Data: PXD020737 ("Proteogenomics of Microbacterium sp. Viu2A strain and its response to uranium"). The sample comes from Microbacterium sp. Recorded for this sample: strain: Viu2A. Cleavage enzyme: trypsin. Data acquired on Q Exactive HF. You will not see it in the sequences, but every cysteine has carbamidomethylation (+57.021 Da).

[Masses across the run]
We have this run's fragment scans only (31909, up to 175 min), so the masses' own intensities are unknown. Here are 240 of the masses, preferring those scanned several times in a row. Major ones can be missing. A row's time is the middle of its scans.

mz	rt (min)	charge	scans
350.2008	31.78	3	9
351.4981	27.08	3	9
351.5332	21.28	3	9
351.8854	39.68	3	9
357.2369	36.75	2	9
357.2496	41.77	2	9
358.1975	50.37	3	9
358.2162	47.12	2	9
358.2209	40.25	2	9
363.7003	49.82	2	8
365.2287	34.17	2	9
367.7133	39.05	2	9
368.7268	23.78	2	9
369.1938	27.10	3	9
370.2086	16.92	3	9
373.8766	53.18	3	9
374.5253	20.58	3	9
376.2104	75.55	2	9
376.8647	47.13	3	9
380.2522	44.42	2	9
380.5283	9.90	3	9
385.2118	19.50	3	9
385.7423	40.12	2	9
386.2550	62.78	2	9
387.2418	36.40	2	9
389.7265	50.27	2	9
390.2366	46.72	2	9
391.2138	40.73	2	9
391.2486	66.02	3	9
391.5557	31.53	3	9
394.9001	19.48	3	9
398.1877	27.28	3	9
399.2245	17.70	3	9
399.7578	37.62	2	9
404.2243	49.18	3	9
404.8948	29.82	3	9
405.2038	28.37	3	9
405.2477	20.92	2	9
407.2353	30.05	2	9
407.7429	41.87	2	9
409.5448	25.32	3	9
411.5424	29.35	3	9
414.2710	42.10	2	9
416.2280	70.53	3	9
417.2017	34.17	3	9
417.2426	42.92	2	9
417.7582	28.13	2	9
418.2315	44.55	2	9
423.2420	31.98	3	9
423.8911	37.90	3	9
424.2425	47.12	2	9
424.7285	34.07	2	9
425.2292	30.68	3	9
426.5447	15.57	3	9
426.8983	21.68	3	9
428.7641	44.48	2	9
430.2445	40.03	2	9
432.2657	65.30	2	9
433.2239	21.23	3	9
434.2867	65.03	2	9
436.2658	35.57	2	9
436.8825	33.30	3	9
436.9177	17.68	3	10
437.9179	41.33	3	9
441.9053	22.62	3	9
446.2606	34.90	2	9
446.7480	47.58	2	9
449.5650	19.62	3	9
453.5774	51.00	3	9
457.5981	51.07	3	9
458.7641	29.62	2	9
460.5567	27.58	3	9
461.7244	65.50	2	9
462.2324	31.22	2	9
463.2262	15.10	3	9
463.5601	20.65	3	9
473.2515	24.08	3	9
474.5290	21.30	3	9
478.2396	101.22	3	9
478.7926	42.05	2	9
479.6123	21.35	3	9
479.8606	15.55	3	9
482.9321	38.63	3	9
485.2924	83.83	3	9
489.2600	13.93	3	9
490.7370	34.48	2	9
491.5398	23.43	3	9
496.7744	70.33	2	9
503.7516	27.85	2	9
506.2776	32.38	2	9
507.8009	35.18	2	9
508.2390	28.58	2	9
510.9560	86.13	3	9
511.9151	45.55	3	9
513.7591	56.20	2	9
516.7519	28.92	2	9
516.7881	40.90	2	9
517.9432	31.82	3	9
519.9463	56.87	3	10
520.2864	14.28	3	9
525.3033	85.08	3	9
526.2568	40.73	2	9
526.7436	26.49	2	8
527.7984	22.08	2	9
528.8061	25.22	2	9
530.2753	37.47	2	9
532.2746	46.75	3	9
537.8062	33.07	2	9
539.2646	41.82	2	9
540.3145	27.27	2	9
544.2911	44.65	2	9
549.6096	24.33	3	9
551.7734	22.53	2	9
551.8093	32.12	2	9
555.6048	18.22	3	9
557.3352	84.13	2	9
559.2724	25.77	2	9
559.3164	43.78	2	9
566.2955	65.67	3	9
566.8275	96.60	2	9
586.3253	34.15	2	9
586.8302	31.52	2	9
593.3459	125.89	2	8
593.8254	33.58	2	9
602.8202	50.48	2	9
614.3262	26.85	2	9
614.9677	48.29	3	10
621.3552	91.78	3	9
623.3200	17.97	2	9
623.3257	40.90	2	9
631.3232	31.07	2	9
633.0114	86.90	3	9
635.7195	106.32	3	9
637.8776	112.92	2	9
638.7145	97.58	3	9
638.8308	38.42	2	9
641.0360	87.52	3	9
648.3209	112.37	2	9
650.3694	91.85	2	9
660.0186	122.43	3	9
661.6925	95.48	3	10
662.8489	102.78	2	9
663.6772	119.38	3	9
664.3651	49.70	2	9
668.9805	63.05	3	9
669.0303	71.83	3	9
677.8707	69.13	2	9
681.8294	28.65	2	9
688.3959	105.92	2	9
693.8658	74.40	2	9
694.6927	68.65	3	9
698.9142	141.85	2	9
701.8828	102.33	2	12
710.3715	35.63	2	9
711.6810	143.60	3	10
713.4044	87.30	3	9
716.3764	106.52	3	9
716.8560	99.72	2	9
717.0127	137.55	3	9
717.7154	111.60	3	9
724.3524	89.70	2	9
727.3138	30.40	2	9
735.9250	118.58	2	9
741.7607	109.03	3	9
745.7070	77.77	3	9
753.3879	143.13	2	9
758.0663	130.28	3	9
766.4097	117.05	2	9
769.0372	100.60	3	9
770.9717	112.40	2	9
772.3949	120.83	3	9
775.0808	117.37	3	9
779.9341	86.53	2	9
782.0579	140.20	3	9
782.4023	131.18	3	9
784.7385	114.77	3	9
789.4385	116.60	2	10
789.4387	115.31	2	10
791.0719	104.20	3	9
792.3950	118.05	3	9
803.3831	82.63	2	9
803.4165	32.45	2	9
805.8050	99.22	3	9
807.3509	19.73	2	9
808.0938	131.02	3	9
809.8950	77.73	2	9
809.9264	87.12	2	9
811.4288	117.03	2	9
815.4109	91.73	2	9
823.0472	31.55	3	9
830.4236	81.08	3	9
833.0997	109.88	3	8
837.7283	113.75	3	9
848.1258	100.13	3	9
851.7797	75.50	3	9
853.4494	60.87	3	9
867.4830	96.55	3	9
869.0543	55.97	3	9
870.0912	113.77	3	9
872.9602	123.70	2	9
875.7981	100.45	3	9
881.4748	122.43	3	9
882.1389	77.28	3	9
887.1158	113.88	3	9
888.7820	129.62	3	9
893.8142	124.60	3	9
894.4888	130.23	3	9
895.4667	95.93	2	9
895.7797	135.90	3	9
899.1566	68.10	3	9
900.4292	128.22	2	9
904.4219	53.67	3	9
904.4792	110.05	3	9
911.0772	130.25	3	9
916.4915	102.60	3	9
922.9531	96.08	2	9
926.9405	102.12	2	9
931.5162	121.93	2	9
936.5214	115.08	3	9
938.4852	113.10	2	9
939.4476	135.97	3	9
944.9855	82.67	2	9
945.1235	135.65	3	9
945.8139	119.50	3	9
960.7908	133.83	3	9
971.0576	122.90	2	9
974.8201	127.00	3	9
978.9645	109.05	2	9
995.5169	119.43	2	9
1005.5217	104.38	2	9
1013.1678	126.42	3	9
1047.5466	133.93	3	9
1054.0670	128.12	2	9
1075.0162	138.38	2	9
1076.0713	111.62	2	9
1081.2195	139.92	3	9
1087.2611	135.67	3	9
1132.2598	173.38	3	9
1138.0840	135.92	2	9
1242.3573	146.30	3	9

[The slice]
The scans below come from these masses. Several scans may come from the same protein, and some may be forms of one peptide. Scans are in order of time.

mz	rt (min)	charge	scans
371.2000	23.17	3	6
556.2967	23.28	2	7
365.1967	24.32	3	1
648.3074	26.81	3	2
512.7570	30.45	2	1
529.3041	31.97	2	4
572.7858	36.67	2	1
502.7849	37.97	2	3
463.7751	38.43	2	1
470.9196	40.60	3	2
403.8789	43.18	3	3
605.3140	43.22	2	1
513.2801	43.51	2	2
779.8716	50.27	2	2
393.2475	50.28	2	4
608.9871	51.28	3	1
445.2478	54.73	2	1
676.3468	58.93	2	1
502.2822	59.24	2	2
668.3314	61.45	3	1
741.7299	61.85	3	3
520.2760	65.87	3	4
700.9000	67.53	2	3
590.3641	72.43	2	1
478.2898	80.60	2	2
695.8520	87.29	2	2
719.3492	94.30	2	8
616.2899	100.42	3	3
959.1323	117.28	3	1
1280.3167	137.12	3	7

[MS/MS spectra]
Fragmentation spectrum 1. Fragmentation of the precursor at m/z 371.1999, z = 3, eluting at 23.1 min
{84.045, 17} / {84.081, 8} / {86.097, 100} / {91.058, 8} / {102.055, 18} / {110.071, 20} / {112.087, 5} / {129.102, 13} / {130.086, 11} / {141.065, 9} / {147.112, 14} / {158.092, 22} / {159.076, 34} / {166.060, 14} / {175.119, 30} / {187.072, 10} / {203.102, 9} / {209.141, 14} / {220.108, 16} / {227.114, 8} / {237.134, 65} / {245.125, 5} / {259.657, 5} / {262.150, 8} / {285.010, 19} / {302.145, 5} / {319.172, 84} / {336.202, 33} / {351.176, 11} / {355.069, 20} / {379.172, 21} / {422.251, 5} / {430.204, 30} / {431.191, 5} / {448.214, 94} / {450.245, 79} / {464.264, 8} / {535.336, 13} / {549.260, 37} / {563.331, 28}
Possible peptides:
* VHVNITEGSR (0.99)
Fragment annotation: 84.05 [immonium E-H2O], 86.10 [immonium L/I], 102.06 [immonium E], 110.07 [immonium H], 112.09 [immonium R-NH3], 158.09 [y1-NH3], 159.08 [internal-EG-CO], 175.12 [y1], 187.07 [internal-EG], 209.14 [a2], 237.13 [b2], 245.13 [y2-NH3], 262.15 [y2], 302.15 [y3-NH3], 319.17 [y3], 336.20 [b3], 351.18 [internal-HVN], 422.25 [a4], 430.20 [y4-H2O], 431.19 [y4-NH3], 448.21 [y4], 450.25 [b4], 464.26 [internal-HVNI], 535.34 [a5], 549.26 [y5], 563.33 [b5]

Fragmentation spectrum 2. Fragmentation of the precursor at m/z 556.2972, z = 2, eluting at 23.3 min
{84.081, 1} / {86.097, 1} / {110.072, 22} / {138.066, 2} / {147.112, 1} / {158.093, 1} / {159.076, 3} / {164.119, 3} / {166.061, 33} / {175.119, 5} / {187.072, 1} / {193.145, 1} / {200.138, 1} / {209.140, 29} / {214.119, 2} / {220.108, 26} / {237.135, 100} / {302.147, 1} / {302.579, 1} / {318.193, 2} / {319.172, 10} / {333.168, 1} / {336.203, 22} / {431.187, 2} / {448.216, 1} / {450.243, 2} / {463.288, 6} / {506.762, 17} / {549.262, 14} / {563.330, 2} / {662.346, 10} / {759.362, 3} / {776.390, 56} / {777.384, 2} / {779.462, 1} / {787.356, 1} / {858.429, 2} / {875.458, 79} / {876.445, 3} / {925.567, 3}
Same neutral mass as scan 1, in a different charge state and at about the same time. Recurring here: that scan's b2, b3, b4, b5, y1, y3, y4 and y5.
Possible peptides:
* VHVNITEGSR (0.99)
Fragment annotation: 86.10 [immonium L/I], 110.07 [immonium H], 158.09 [y1-NH3], 159.08 [internal-EG-CO], 175.12 [y1], 187.07 [internal-EG], 209.14 [a2], 214.12 [internal-VN], 237.14 [b2], 302.15 [y3-NH3], 318.19 [b3-H2O], 319.17 [y3], 336.20 [b3], 431.19 [y4-NH3], 448.22 [y4], 450.24 [b4], 506.76 [y9 2+], 549.26 [y5], 563.33 [b5], 662.35 [y6], 759.36 [y7-NH3], 776.39 [y7], 858.43 [y8-NH3], 875.46 [y8]

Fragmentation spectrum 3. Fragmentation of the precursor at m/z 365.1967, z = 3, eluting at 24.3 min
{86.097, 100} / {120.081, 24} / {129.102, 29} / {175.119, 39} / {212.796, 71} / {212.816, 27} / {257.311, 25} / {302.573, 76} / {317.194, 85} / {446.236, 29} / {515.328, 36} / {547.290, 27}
Possible peptides:
* GRGYLTEAAR (0.90)
Fragment annotation: 86.10 [immonium L/I], 175.12 [y1], 317.19 [y3], 446.24 [y4], 547.29 [b5]

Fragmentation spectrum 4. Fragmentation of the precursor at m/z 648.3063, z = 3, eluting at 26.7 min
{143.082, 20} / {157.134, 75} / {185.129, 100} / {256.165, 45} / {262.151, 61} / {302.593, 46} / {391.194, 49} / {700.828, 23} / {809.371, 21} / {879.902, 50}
Possible peptides:
* LAAAESPAAGTERPDDESR (0.90)
Fragment annotation: 143.08 [internal-AA], 157.13 [a2], 185.13 [b2], 256.17 [b3], 262.15 [y2], 391.19 [y3], 700.83 [y13 2+], 879.90 [y17 2+]

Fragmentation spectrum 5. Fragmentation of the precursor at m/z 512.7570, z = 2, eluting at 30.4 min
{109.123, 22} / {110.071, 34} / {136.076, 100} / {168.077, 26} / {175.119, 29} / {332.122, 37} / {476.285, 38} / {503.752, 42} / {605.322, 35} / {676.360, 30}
Possible peptides:
* QGYAETSLR (0.99)
Fragment annotation: 136.08 [immonium Y], 168.08 [b2-H2O], 175.12 [y1], 332.12 [b3-NH3], 476.29 [y4], 503.75 [precursor-H2O 2+], 605.32 [y5], 676.36 [y6]

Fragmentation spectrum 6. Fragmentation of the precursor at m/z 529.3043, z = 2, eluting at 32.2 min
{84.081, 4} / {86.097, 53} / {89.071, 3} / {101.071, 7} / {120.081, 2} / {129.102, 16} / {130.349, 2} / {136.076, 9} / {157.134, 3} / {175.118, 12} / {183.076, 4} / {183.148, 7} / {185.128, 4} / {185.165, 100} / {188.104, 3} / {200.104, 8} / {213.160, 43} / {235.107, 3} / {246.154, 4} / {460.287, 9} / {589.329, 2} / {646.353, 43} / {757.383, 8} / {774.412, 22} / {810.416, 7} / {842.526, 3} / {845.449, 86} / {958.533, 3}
Possible peptides:
* VIAQGETLAR (0.99)
Fragment annotation: 86.10 [immonium L/I], 101.07 [immonium Q], 157.13 [internal-IA-CO], 175.12 [y1], 185.13 [internal-IA], 185.17 [a2], 200.10 [internal-AQ], 213.16 [b2], 246.15 [y2], 460.29 [y4], 589.33 [y5], 646.35 [y6], 757.38 [y7-NH3], 774.41 [y7], 845.45 [y8], 958.53 [y9]

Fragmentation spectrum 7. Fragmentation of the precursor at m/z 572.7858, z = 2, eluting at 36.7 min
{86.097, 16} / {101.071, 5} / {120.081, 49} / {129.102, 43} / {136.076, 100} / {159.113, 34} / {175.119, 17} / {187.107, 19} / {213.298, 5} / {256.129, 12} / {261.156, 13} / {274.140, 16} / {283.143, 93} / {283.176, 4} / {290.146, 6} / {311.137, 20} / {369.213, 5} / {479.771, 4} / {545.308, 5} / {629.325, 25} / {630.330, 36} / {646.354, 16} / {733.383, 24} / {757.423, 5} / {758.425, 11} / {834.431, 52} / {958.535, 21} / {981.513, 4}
Possible peptides:
* YFTSTGNLNK (0.99)
Fragment annotation: 86.10 [immonium L/I], 120.08 [immonium F], 129.10 [y1-H2O], 136.08 [immonium Y], 261.16 [y2], 283.14 [a2], 311.14 [b2], 545.31 [y5], 629.33 [y6-NH3], 646.35 [y6], 733.38 [y7], 834.43 [y8], 981.51 [y9]

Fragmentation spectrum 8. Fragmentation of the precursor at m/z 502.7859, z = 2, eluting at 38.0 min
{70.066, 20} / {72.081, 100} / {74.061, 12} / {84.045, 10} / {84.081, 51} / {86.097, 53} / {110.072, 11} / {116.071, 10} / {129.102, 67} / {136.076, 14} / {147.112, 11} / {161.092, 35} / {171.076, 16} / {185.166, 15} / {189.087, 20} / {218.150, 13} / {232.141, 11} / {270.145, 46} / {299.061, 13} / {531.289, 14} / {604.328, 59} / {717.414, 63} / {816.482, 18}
Possible peptides:
* TSVLAESVAK (0.99)
Fragment annotation: 72.08 [immonium V], 74.06 [a1], 84.05 [immonium E-H2O], 84.08 [immonium K-NH3], 86.10 [immonium L/I], 129.10 [y1-H2O], 147.11 [y1], 161.09 [a2], 171.08 [b2-H2O], 189.09 [b2], 218.15 [y2], 270.15 [b3-H2O], 604.33 [y6], 717.41 [y7], 816.48 [y8]

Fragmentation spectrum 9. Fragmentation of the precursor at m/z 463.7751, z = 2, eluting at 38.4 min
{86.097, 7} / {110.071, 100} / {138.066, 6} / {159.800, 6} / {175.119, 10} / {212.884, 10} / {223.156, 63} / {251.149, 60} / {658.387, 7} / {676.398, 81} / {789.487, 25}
Possible peptides:
* HLSTILSR (0.90)
Fragment annotation: 86.10 [immonium L/I], 110.07 [immonium H], 175.12 [y1], 223.16 [a2], 251.15 [b2], 658.39 [y6-H2O], 676.40 [y6], 789.49 [y7]

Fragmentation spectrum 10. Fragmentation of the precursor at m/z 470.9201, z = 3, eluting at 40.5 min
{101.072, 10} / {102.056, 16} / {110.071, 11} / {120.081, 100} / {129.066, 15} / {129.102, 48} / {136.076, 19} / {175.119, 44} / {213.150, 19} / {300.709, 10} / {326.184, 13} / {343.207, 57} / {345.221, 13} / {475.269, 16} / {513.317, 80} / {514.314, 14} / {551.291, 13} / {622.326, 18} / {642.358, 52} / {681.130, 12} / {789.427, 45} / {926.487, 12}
Possible peptides:
* AGEKVHFEGLPAR (0.99)
Fragment annotation: 101.07 [a2], 102.06 [immonium E], 110.07 [immonium H], 120.08 [immonium F], 129.07 [b2], 175.12 [y1], 326.18 [y3-NH3], 343.21 [y3], 513.32 [y5], 622.33 [b6], 642.36 [y6], 789.43 [y7], 926.49 [y8]

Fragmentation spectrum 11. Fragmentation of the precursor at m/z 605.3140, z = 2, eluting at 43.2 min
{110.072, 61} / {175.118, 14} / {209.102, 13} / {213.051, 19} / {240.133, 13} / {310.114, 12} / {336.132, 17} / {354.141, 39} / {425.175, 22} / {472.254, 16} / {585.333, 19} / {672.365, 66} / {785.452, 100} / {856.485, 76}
Possible peptides:
* DTHALSLPAER (0.99)
Fragment annotation: 110.07 [immonium H], 175.12 [y1], 209.10 [internal-HA], 336.13 [b3-H2O], 354.14 [b3], 425.18 [b4], 472.25 [y4], 585.33 [y5], 672.37 [y6], 785.45 [y7], 856.49 [y8]

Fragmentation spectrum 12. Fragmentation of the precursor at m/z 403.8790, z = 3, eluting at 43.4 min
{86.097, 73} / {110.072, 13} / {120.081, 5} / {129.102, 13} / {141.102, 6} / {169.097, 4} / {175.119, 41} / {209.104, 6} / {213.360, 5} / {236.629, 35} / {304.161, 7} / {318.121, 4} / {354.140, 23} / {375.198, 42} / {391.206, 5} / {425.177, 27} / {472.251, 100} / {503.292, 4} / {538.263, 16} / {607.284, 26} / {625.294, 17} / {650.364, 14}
Same neutral mass as scan 11, at another charge and at about the same time. Shared peaks include that scan's b3, b4, y1 and y4.
Possible peptides:
* DTHALSLPAER (0.99)
Fragment annotation: 86.10 [immonium L/I], 110.07 [immonium H], 141.10 [internal-PA-CO], 169.10 [internal-PA], 175.12 [y1], 209.10 [internal-HA], 236.63 [y4 2+], 304.16 [y2], 354.14 [b3], 375.20 [y3], 425.18 [b4], 472.25 [y4], 538.26 [b5], 607.28 [b6-H2O], 625.29 [b6]

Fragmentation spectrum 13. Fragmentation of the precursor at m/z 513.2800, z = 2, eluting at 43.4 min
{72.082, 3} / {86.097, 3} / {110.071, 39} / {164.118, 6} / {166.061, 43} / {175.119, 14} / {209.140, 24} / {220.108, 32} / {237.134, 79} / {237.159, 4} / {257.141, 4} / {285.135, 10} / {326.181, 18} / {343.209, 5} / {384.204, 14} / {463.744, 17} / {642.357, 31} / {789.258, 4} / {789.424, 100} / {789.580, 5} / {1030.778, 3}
Compared with scan 10, this peptide measures about 385.19 Da lighter. Shared peaks include that scan's y1, y3, y6 and y7. Moved by the same mass: that scan's b6 to 237.13 (b2 here).
Possible peptides:
* VHFEGLPAR (0.99)
Fragment annotation: 72.08 [immonium V], 86.10 [immonium L/I], 110.07 [immonium H], 175.12 [y1], 209.14 [a2], 237.13 [b2], 257.14 [internal-HF-CO], 285.14 [internal-HF], 326.18 [y3-NH3], 343.21 [y3], 384.20 [b3], 463.74 [y8 2+], 642.36 [y6], 789.42 [y7]

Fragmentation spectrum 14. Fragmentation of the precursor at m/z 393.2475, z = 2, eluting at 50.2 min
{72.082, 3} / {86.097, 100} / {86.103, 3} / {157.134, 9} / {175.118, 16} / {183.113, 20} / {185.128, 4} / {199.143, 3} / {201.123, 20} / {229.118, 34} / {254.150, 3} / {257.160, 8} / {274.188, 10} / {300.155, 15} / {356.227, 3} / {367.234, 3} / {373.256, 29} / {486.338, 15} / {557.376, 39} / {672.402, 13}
Possible peptides:
* LDALVVR (0.99)
Fragment annotation: 72.08 [immonium V], 86.10 [immonium L/I], 157.13 [internal-AL-CO], 175.12 [y1], 185.13 [internal-AL], 199.14 [internal-VV], 201.12 [a2], 229.12 [b2], 257.16 [y2-NH3], 274.19 [y2], 300.16 [b3], 356.23 [y3-NH3], 373.26 [y3], 486.34 [y4], 557.38 [y5], 672.40 [y6]

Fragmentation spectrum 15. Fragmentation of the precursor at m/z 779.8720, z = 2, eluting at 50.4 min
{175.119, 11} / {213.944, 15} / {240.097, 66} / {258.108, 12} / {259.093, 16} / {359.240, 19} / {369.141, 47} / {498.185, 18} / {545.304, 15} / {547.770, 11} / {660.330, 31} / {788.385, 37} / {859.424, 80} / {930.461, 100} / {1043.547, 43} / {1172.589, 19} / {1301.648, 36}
Possible peptides:
* EQEELAAQDADLAR (0.99)
Fragment annotation: 175.12 [y1], 240.10 [b2-H2O], 258.11 [b2], 259.09 [internal-EE], 359.24 [y3], 369.14 [b3-H2O], 498.19 [b4-H2O], 545.30 [y5], 660.33 [y6], 788.39 [y7], 859.42 [y8], 930.46 [y9], 1043.55 [y10], 1172.59 [y11]

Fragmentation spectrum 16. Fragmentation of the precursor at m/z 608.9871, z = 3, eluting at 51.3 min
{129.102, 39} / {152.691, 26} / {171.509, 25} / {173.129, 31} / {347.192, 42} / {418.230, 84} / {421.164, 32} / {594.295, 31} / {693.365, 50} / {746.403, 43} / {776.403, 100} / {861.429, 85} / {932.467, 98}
Possible peptides:
* SIHAGQVTVADGSALAAEK (0.90)
Fragment annotation: 129.10 [y1-H2O], 173.13 [a2], 347.19 [y3], 418.23 [y4], 594.30 [b6], 693.37 [b7], 746.40 [y8], 776.40 [b8-H2O], 861.43 [y9], 932.47 [y10]

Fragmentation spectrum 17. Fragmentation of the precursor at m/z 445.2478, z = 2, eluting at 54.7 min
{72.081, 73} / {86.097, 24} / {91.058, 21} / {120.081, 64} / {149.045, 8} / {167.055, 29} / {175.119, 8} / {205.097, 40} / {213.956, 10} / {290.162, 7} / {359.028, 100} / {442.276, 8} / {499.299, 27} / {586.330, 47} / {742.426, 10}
Possible peptides:
* FGVSGPLGR (0.99)
Fragment annotation: 72.08 [immonium V], 86.10 [immonium L/I], 120.08 [immonium F], 175.12 [y1], 205.10 [b2], 442.28 [y4], 499.30 [y5], 586.33 [y6], 742.43 [y8]

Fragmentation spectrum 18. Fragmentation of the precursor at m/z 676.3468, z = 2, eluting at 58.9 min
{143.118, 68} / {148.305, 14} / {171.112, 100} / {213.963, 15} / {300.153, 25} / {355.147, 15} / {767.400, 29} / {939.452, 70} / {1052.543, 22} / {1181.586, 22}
Possible peptides:
* AVEIGDTGYIASR (0.90)
Fragment annotation: 143.12 [a2], 171.11 [b2], 300.15 [b3], 767.40 [y7], 939.45 [y9], 1052.54 [y10], 1181.59 [y11]

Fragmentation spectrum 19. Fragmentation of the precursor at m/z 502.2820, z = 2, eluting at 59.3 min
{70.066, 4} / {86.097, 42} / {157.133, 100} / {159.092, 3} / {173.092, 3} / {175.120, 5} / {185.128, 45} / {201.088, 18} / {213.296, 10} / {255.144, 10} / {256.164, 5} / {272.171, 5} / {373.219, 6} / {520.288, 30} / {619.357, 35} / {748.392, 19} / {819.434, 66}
Possible peptides:
* AIAEVFTPR (0.99)
Fragment annotation: 70.07 [immonium P], 86.10 [immonium L/I], 157.13 [a2], 173.09 [internal-AE-CO], 175.12 [y1], 185.13 [b2], 201.09 [internal-AE], 255.14 [y2-NH3], 256.16 [b3], 272.17 [y2], 373.22 [y3], 520.29 [y4], 619.36 [y5], 748.39 [y6], 819.43 [y7]

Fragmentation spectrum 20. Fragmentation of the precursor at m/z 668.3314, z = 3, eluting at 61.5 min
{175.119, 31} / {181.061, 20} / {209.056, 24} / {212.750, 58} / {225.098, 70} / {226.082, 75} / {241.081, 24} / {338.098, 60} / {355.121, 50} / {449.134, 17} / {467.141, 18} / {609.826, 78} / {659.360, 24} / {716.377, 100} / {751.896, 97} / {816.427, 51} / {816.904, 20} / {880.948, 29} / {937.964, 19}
Possible peptides:
* QNEEANVALETATEATRR (0.90)
Fragment annotation: 175.12 [y1], 225.10 [b2-H2O], 226.08 [b2-NH3], 355.12 [b3-NH3], 609.83 [y11 2+], 659.36 [y12 2+], 716.38 [y13 2+], 751.90 [y14 2+], 816.43 [y15 2+], 880.95 [y16 2+], 937.96 [y17 2+]

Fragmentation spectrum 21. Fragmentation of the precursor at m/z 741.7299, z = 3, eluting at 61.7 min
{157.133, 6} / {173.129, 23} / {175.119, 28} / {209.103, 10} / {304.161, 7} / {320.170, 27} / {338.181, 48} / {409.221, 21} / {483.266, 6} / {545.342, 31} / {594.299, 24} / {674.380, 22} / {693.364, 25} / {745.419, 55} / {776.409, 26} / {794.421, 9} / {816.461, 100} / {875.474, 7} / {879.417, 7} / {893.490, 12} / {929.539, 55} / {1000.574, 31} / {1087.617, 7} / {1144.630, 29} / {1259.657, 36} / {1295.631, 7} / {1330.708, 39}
Compared with scan 16, this peptide measures about 398.23 Da heavier. Recurring here: scan 16's b6 and b7. Shifted by that mass: scan 16's y3 to 745.42 (y6 here), y4 to 816.46 (y7 here), y8 to 1144.63 (y11 here), y9 to 1259.66 (y12 here), y10 to 1330.71 (y13 here).
Possible peptides:
* SIHAGQVTVADGSALAAEKLER (0.99)
Fragment annotation: 173.13 [a2], 175.12 [y1], 209.10 [internal-HA], 304.16 [y2], 320.17 [b3-H2O], 338.18 [b3], 409.22 [b4], 545.34 [y4], 594.30 [b6], 674.38 [y5], 693.36 [b7], 745.42 [y6], 776.41 [b8-H2O], 794.42 [b8], 816.46 [y7], 875.47 [b9-H2O], 893.49 [b9], 929.54 [y8], 1000.57 [y9], 1087.62 [y10], 1144.63 [y11], 1259.66 [y12], 1330.71 [y13]

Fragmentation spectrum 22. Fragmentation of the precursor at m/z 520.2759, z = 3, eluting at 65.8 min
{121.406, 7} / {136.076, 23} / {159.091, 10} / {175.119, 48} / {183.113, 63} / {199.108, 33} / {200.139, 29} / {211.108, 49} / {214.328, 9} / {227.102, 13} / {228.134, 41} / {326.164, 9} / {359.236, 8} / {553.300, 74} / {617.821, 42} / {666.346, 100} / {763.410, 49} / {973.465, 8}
Possible peptides:
* LNPEWRPGSYLAR (0.98)
Fragment annotation: 136.08 [immonium Y], 159.09 [immonium W], 175.12 [y1], 199.11 [internal-PE-CO], 200.14 [a2], 211.11 [b2-NH3], 227.10 [internal-PE], 228.13 [b2], 359.24 [y3], 553.30 [y9 2+], 617.82 [y10 2+], 763.41 [y7]

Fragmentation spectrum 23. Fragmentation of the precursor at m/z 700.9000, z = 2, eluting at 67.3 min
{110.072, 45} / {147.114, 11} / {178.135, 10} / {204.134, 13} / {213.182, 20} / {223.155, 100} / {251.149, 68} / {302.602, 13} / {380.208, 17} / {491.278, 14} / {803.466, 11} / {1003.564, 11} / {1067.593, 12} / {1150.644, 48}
Possible peptides:
* HIFVTGGVVSSLGK (0.90)
Fragment annotation: 110.07 [immonium H], 147.11 [y1], 204.13 [y2], 223.16 [a2], 251.15 [b2], 380.21 [b3-H2O], 491.28 [y5], 803.47 [y9], 1003.56 [y11], 1150.64 [y12]

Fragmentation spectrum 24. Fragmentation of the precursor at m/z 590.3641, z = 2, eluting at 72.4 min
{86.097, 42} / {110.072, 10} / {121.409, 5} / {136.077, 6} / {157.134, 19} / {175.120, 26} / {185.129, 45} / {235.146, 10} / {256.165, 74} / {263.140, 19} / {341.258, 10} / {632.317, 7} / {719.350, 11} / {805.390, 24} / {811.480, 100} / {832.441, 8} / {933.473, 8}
Possible peptides:
* LAAIPGVAVNVR (0.90)
Fragment annotation: 86.10 [immonium L/I], 157.13 [a2], 175.12 [y1], 185.13 [b2], 256.17 [b3], 811.48 [y8]

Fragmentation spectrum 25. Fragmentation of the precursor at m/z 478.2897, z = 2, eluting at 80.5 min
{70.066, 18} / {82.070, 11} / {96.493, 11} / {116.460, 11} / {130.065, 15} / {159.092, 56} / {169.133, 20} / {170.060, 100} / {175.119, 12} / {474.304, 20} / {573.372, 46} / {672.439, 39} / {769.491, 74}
Possible peptides:
* WPVVVLSR (0.95)
Fragment annotation: 70.07 [immonium P], 159.09 [immonium W], 175.12 [y1], 474.30 [y4], 573.37 [y5], 672.44 [y6], 769.49 [y7]

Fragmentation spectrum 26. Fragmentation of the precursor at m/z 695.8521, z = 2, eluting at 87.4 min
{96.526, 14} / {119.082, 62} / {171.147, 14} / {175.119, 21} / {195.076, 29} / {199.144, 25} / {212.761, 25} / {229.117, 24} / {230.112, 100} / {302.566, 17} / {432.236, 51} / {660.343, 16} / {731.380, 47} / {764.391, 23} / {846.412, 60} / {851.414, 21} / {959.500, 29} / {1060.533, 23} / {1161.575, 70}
Possible peptides:
* TQTTLDALDWAR (0.99)
Fragment annotation: 175.12 [y1], 229.12 [internal-LD], 230.11 [b2], 432.24 [y3], 660.34 [y5], 731.38 [y6], 846.41 [y7], 959.50 [y8], 1060.53 [y9], 1161.58 [y10]

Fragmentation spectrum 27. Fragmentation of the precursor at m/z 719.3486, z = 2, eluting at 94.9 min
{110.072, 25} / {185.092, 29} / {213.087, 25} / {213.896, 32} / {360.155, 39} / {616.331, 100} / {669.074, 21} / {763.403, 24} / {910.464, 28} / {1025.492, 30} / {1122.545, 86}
Possible peptides:
* SDIPDFFPGDTVK (0.90)
Fragment annotation: 185.09 [internal-PD-CO], 213.09 [internal-PD], 360.16 [internal-PDF], 616.33 [y6], 763.40 [y7], 910.46 [y8], 1025.49 [y9], 1122.55 [y10]

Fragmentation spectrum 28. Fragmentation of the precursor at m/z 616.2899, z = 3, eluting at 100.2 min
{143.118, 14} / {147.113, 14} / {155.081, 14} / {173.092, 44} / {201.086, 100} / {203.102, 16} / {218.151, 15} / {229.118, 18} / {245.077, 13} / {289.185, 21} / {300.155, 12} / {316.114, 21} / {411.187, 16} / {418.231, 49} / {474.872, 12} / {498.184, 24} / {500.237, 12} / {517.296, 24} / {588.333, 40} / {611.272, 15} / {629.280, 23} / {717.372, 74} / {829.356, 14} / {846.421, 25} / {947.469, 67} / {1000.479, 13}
Possible peptides:
* EAAEDLAEATEEAVEAAK (0.99)
Fragment annotation: 147.11 [y1], 173.09 [a2], 201.09 [b2], 218.15 [y2], 229.12 [internal-DL], 245.08 [internal-ED], 289.19 [y3], 300.16 [internal-DLA], 316.11 [internal-AED], 418.23 [y4], 498.18 [b5-H2O], 517.30 [y5], 588.33 [y6], 611.27 [b6-H2O], 629.28 [b6], 717.37 [y7], 829.36 [b8], 846.42 [y8], 947.47 [y9], 1000.48 [y10-H2O]

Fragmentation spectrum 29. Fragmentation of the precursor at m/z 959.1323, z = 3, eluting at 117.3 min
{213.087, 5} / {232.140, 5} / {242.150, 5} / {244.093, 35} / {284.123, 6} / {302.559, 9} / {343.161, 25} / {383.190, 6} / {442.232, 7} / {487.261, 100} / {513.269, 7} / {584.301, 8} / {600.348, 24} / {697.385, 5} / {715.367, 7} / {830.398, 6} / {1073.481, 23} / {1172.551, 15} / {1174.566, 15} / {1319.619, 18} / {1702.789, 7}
Possible peptides:
* DQVVAALQADYPDAVFVDQDDIPGTGR (0.99)
Fragment annotation: 213.09 [internal-PD], 232.14 [y2], 242.15 [internal-LQ], 244.09 [b2], 284.12 [internal-PDA], 343.16 [b3], 383.19 [internal-PDAV], 442.23 [b4], 487.26 [y5], 513.27 [b5], 584.30 [b6], 600.35 [y6], 697.39 [b7], 715.37 [y7], 830.40 [y8], 1073.48 [y10], 1172.55 [y11], 1174.57 [b11], 1319.62 [y12]

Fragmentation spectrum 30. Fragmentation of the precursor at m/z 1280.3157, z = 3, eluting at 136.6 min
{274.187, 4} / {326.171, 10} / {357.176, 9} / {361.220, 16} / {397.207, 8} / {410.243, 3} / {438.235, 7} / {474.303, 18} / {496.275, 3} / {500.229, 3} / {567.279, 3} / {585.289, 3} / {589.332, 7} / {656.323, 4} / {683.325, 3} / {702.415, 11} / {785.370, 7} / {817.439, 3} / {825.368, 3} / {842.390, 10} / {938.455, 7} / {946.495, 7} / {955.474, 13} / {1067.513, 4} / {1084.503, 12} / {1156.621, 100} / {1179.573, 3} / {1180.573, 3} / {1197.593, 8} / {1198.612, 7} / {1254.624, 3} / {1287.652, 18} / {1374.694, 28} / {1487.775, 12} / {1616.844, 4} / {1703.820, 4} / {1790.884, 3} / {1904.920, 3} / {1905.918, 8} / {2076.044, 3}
Possible peptides: not identified

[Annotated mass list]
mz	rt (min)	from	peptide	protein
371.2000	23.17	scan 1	VHVNITEGSR	rplS
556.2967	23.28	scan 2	VHVNITEGSR	rplS
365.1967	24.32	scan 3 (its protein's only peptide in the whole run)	GRGYLTEAAR	GNAT family N-acetyltransferase (A0AAJ5SHK7) (rests on one peptide)
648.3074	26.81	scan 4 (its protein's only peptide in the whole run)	LAAAESPAAGTERPDDESR	Heme chaperone HemW (A0AAD3X5G6) (rests on one peptide)
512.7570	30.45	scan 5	QGYAETSLR	TetR/AcrR family transcriptional regulator (A0AAJ5VBY1)
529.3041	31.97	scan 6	VIAQGETLAR	whiA
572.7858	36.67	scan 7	YFTSTGNLNK	ABC transporter substrate-binding protein (A0ACD4B5D9)
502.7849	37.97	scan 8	TSVLAESVAK	Uncharacterized protein (A0ACD4B225)
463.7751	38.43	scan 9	HLSTILSR	TetR/AcrR family transcriptional regulator (A0AAJ5VBY1)
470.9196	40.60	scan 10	AGEKVHFEGLPAR	hutU
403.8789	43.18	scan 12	DTHALSLPAER	pgm
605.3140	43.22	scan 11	DTHALSLPAER	pgm
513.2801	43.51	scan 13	VHFEGLPAR	hutU
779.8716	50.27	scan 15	EQEELAAQDADLAR	Uncharacterized protein (A0ACD4B225)
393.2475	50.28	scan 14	LDALVVR	rpsD
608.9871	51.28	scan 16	SIHAGQVTVADGSALAAEK	hutU
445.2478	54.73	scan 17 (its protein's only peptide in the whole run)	FGVSGPLGR	Epimerase (A0A4Y4B649) (rests on one peptide)
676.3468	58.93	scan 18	AVEIGDTGYIASR	Aminotransferase class I/II-fold pyridoxal phosphate-dependent enzyme (A0ACD4BAS5)
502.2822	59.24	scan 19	AIAEVFTPR	pckG
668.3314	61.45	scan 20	QNEEANVALETATEATRR	Uncharacterized protein (A0ACD4B225)
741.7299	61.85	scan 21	SIHAGQVTVADGSALAAEKLER	hutU
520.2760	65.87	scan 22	LNPEWRPGSYLAR	pckG
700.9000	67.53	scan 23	HIFVTGGVVSSLGK	CTP synthase (A0ACD4B9K5)
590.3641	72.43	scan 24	LAAIPGVAVNVR	rapZ
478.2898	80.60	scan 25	WPVVVLSR	CDP-glycerol glycerophosphotransferase family protein (A0ACD4B2J5)
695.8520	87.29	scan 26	TQTTLDALDWAR	hisF
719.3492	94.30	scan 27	SDIPDFFPGDTVK	rplS
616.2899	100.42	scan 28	EAAEDLAEATEEAVEAAK	Protoporphyrinogen oxidase (A0AAD3ZYL8)
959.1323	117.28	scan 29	DQVVAALQADYPDAVFVDQDDIPGTGR	glmU
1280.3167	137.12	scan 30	unknown	-

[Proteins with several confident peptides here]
- Scans 1, 2 and 27: 2 peptides of Large ribosomal subunit protein bL19 (rplS, A0A4Y4B2M0, Microbacterium maritypicum). These scans cover residues 20-42 of its 121 residues.
- Scans 5 and 9: 2 peptides of TetR/AcrR family transcriptional regulator (PWF71_01855, A0AAJ5VBY1, Microbacterium maritypicum). These scans cover residues 18-26 and 186-193 of its 193 residues.
- Scans 8, 15 and 20: 3 peptides of Uncharacterized protein (NMQ05_11275, A0ACD4B225, Microbacterium maritypicum). These scans cover residues 11-24, 113-122 and 195-212 of its 442 residues.
- Scans 10, 13, 16 and 21: 4 peptides of Urocanate hydratase (hutU, A0AAJ6ANV2, Microbacterium maritypicum). These scans cover residues 396-408 and 498-519 of its 554 residues.
- Scans 19 and 22: 2 peptides of Phosphoenolpyruvate carboxykinase [GTP] (pckG, A0AAD3X5A3, Microbacterium maritypicum). These scans cover residues 2-10 and 76-88 of its 620 residues.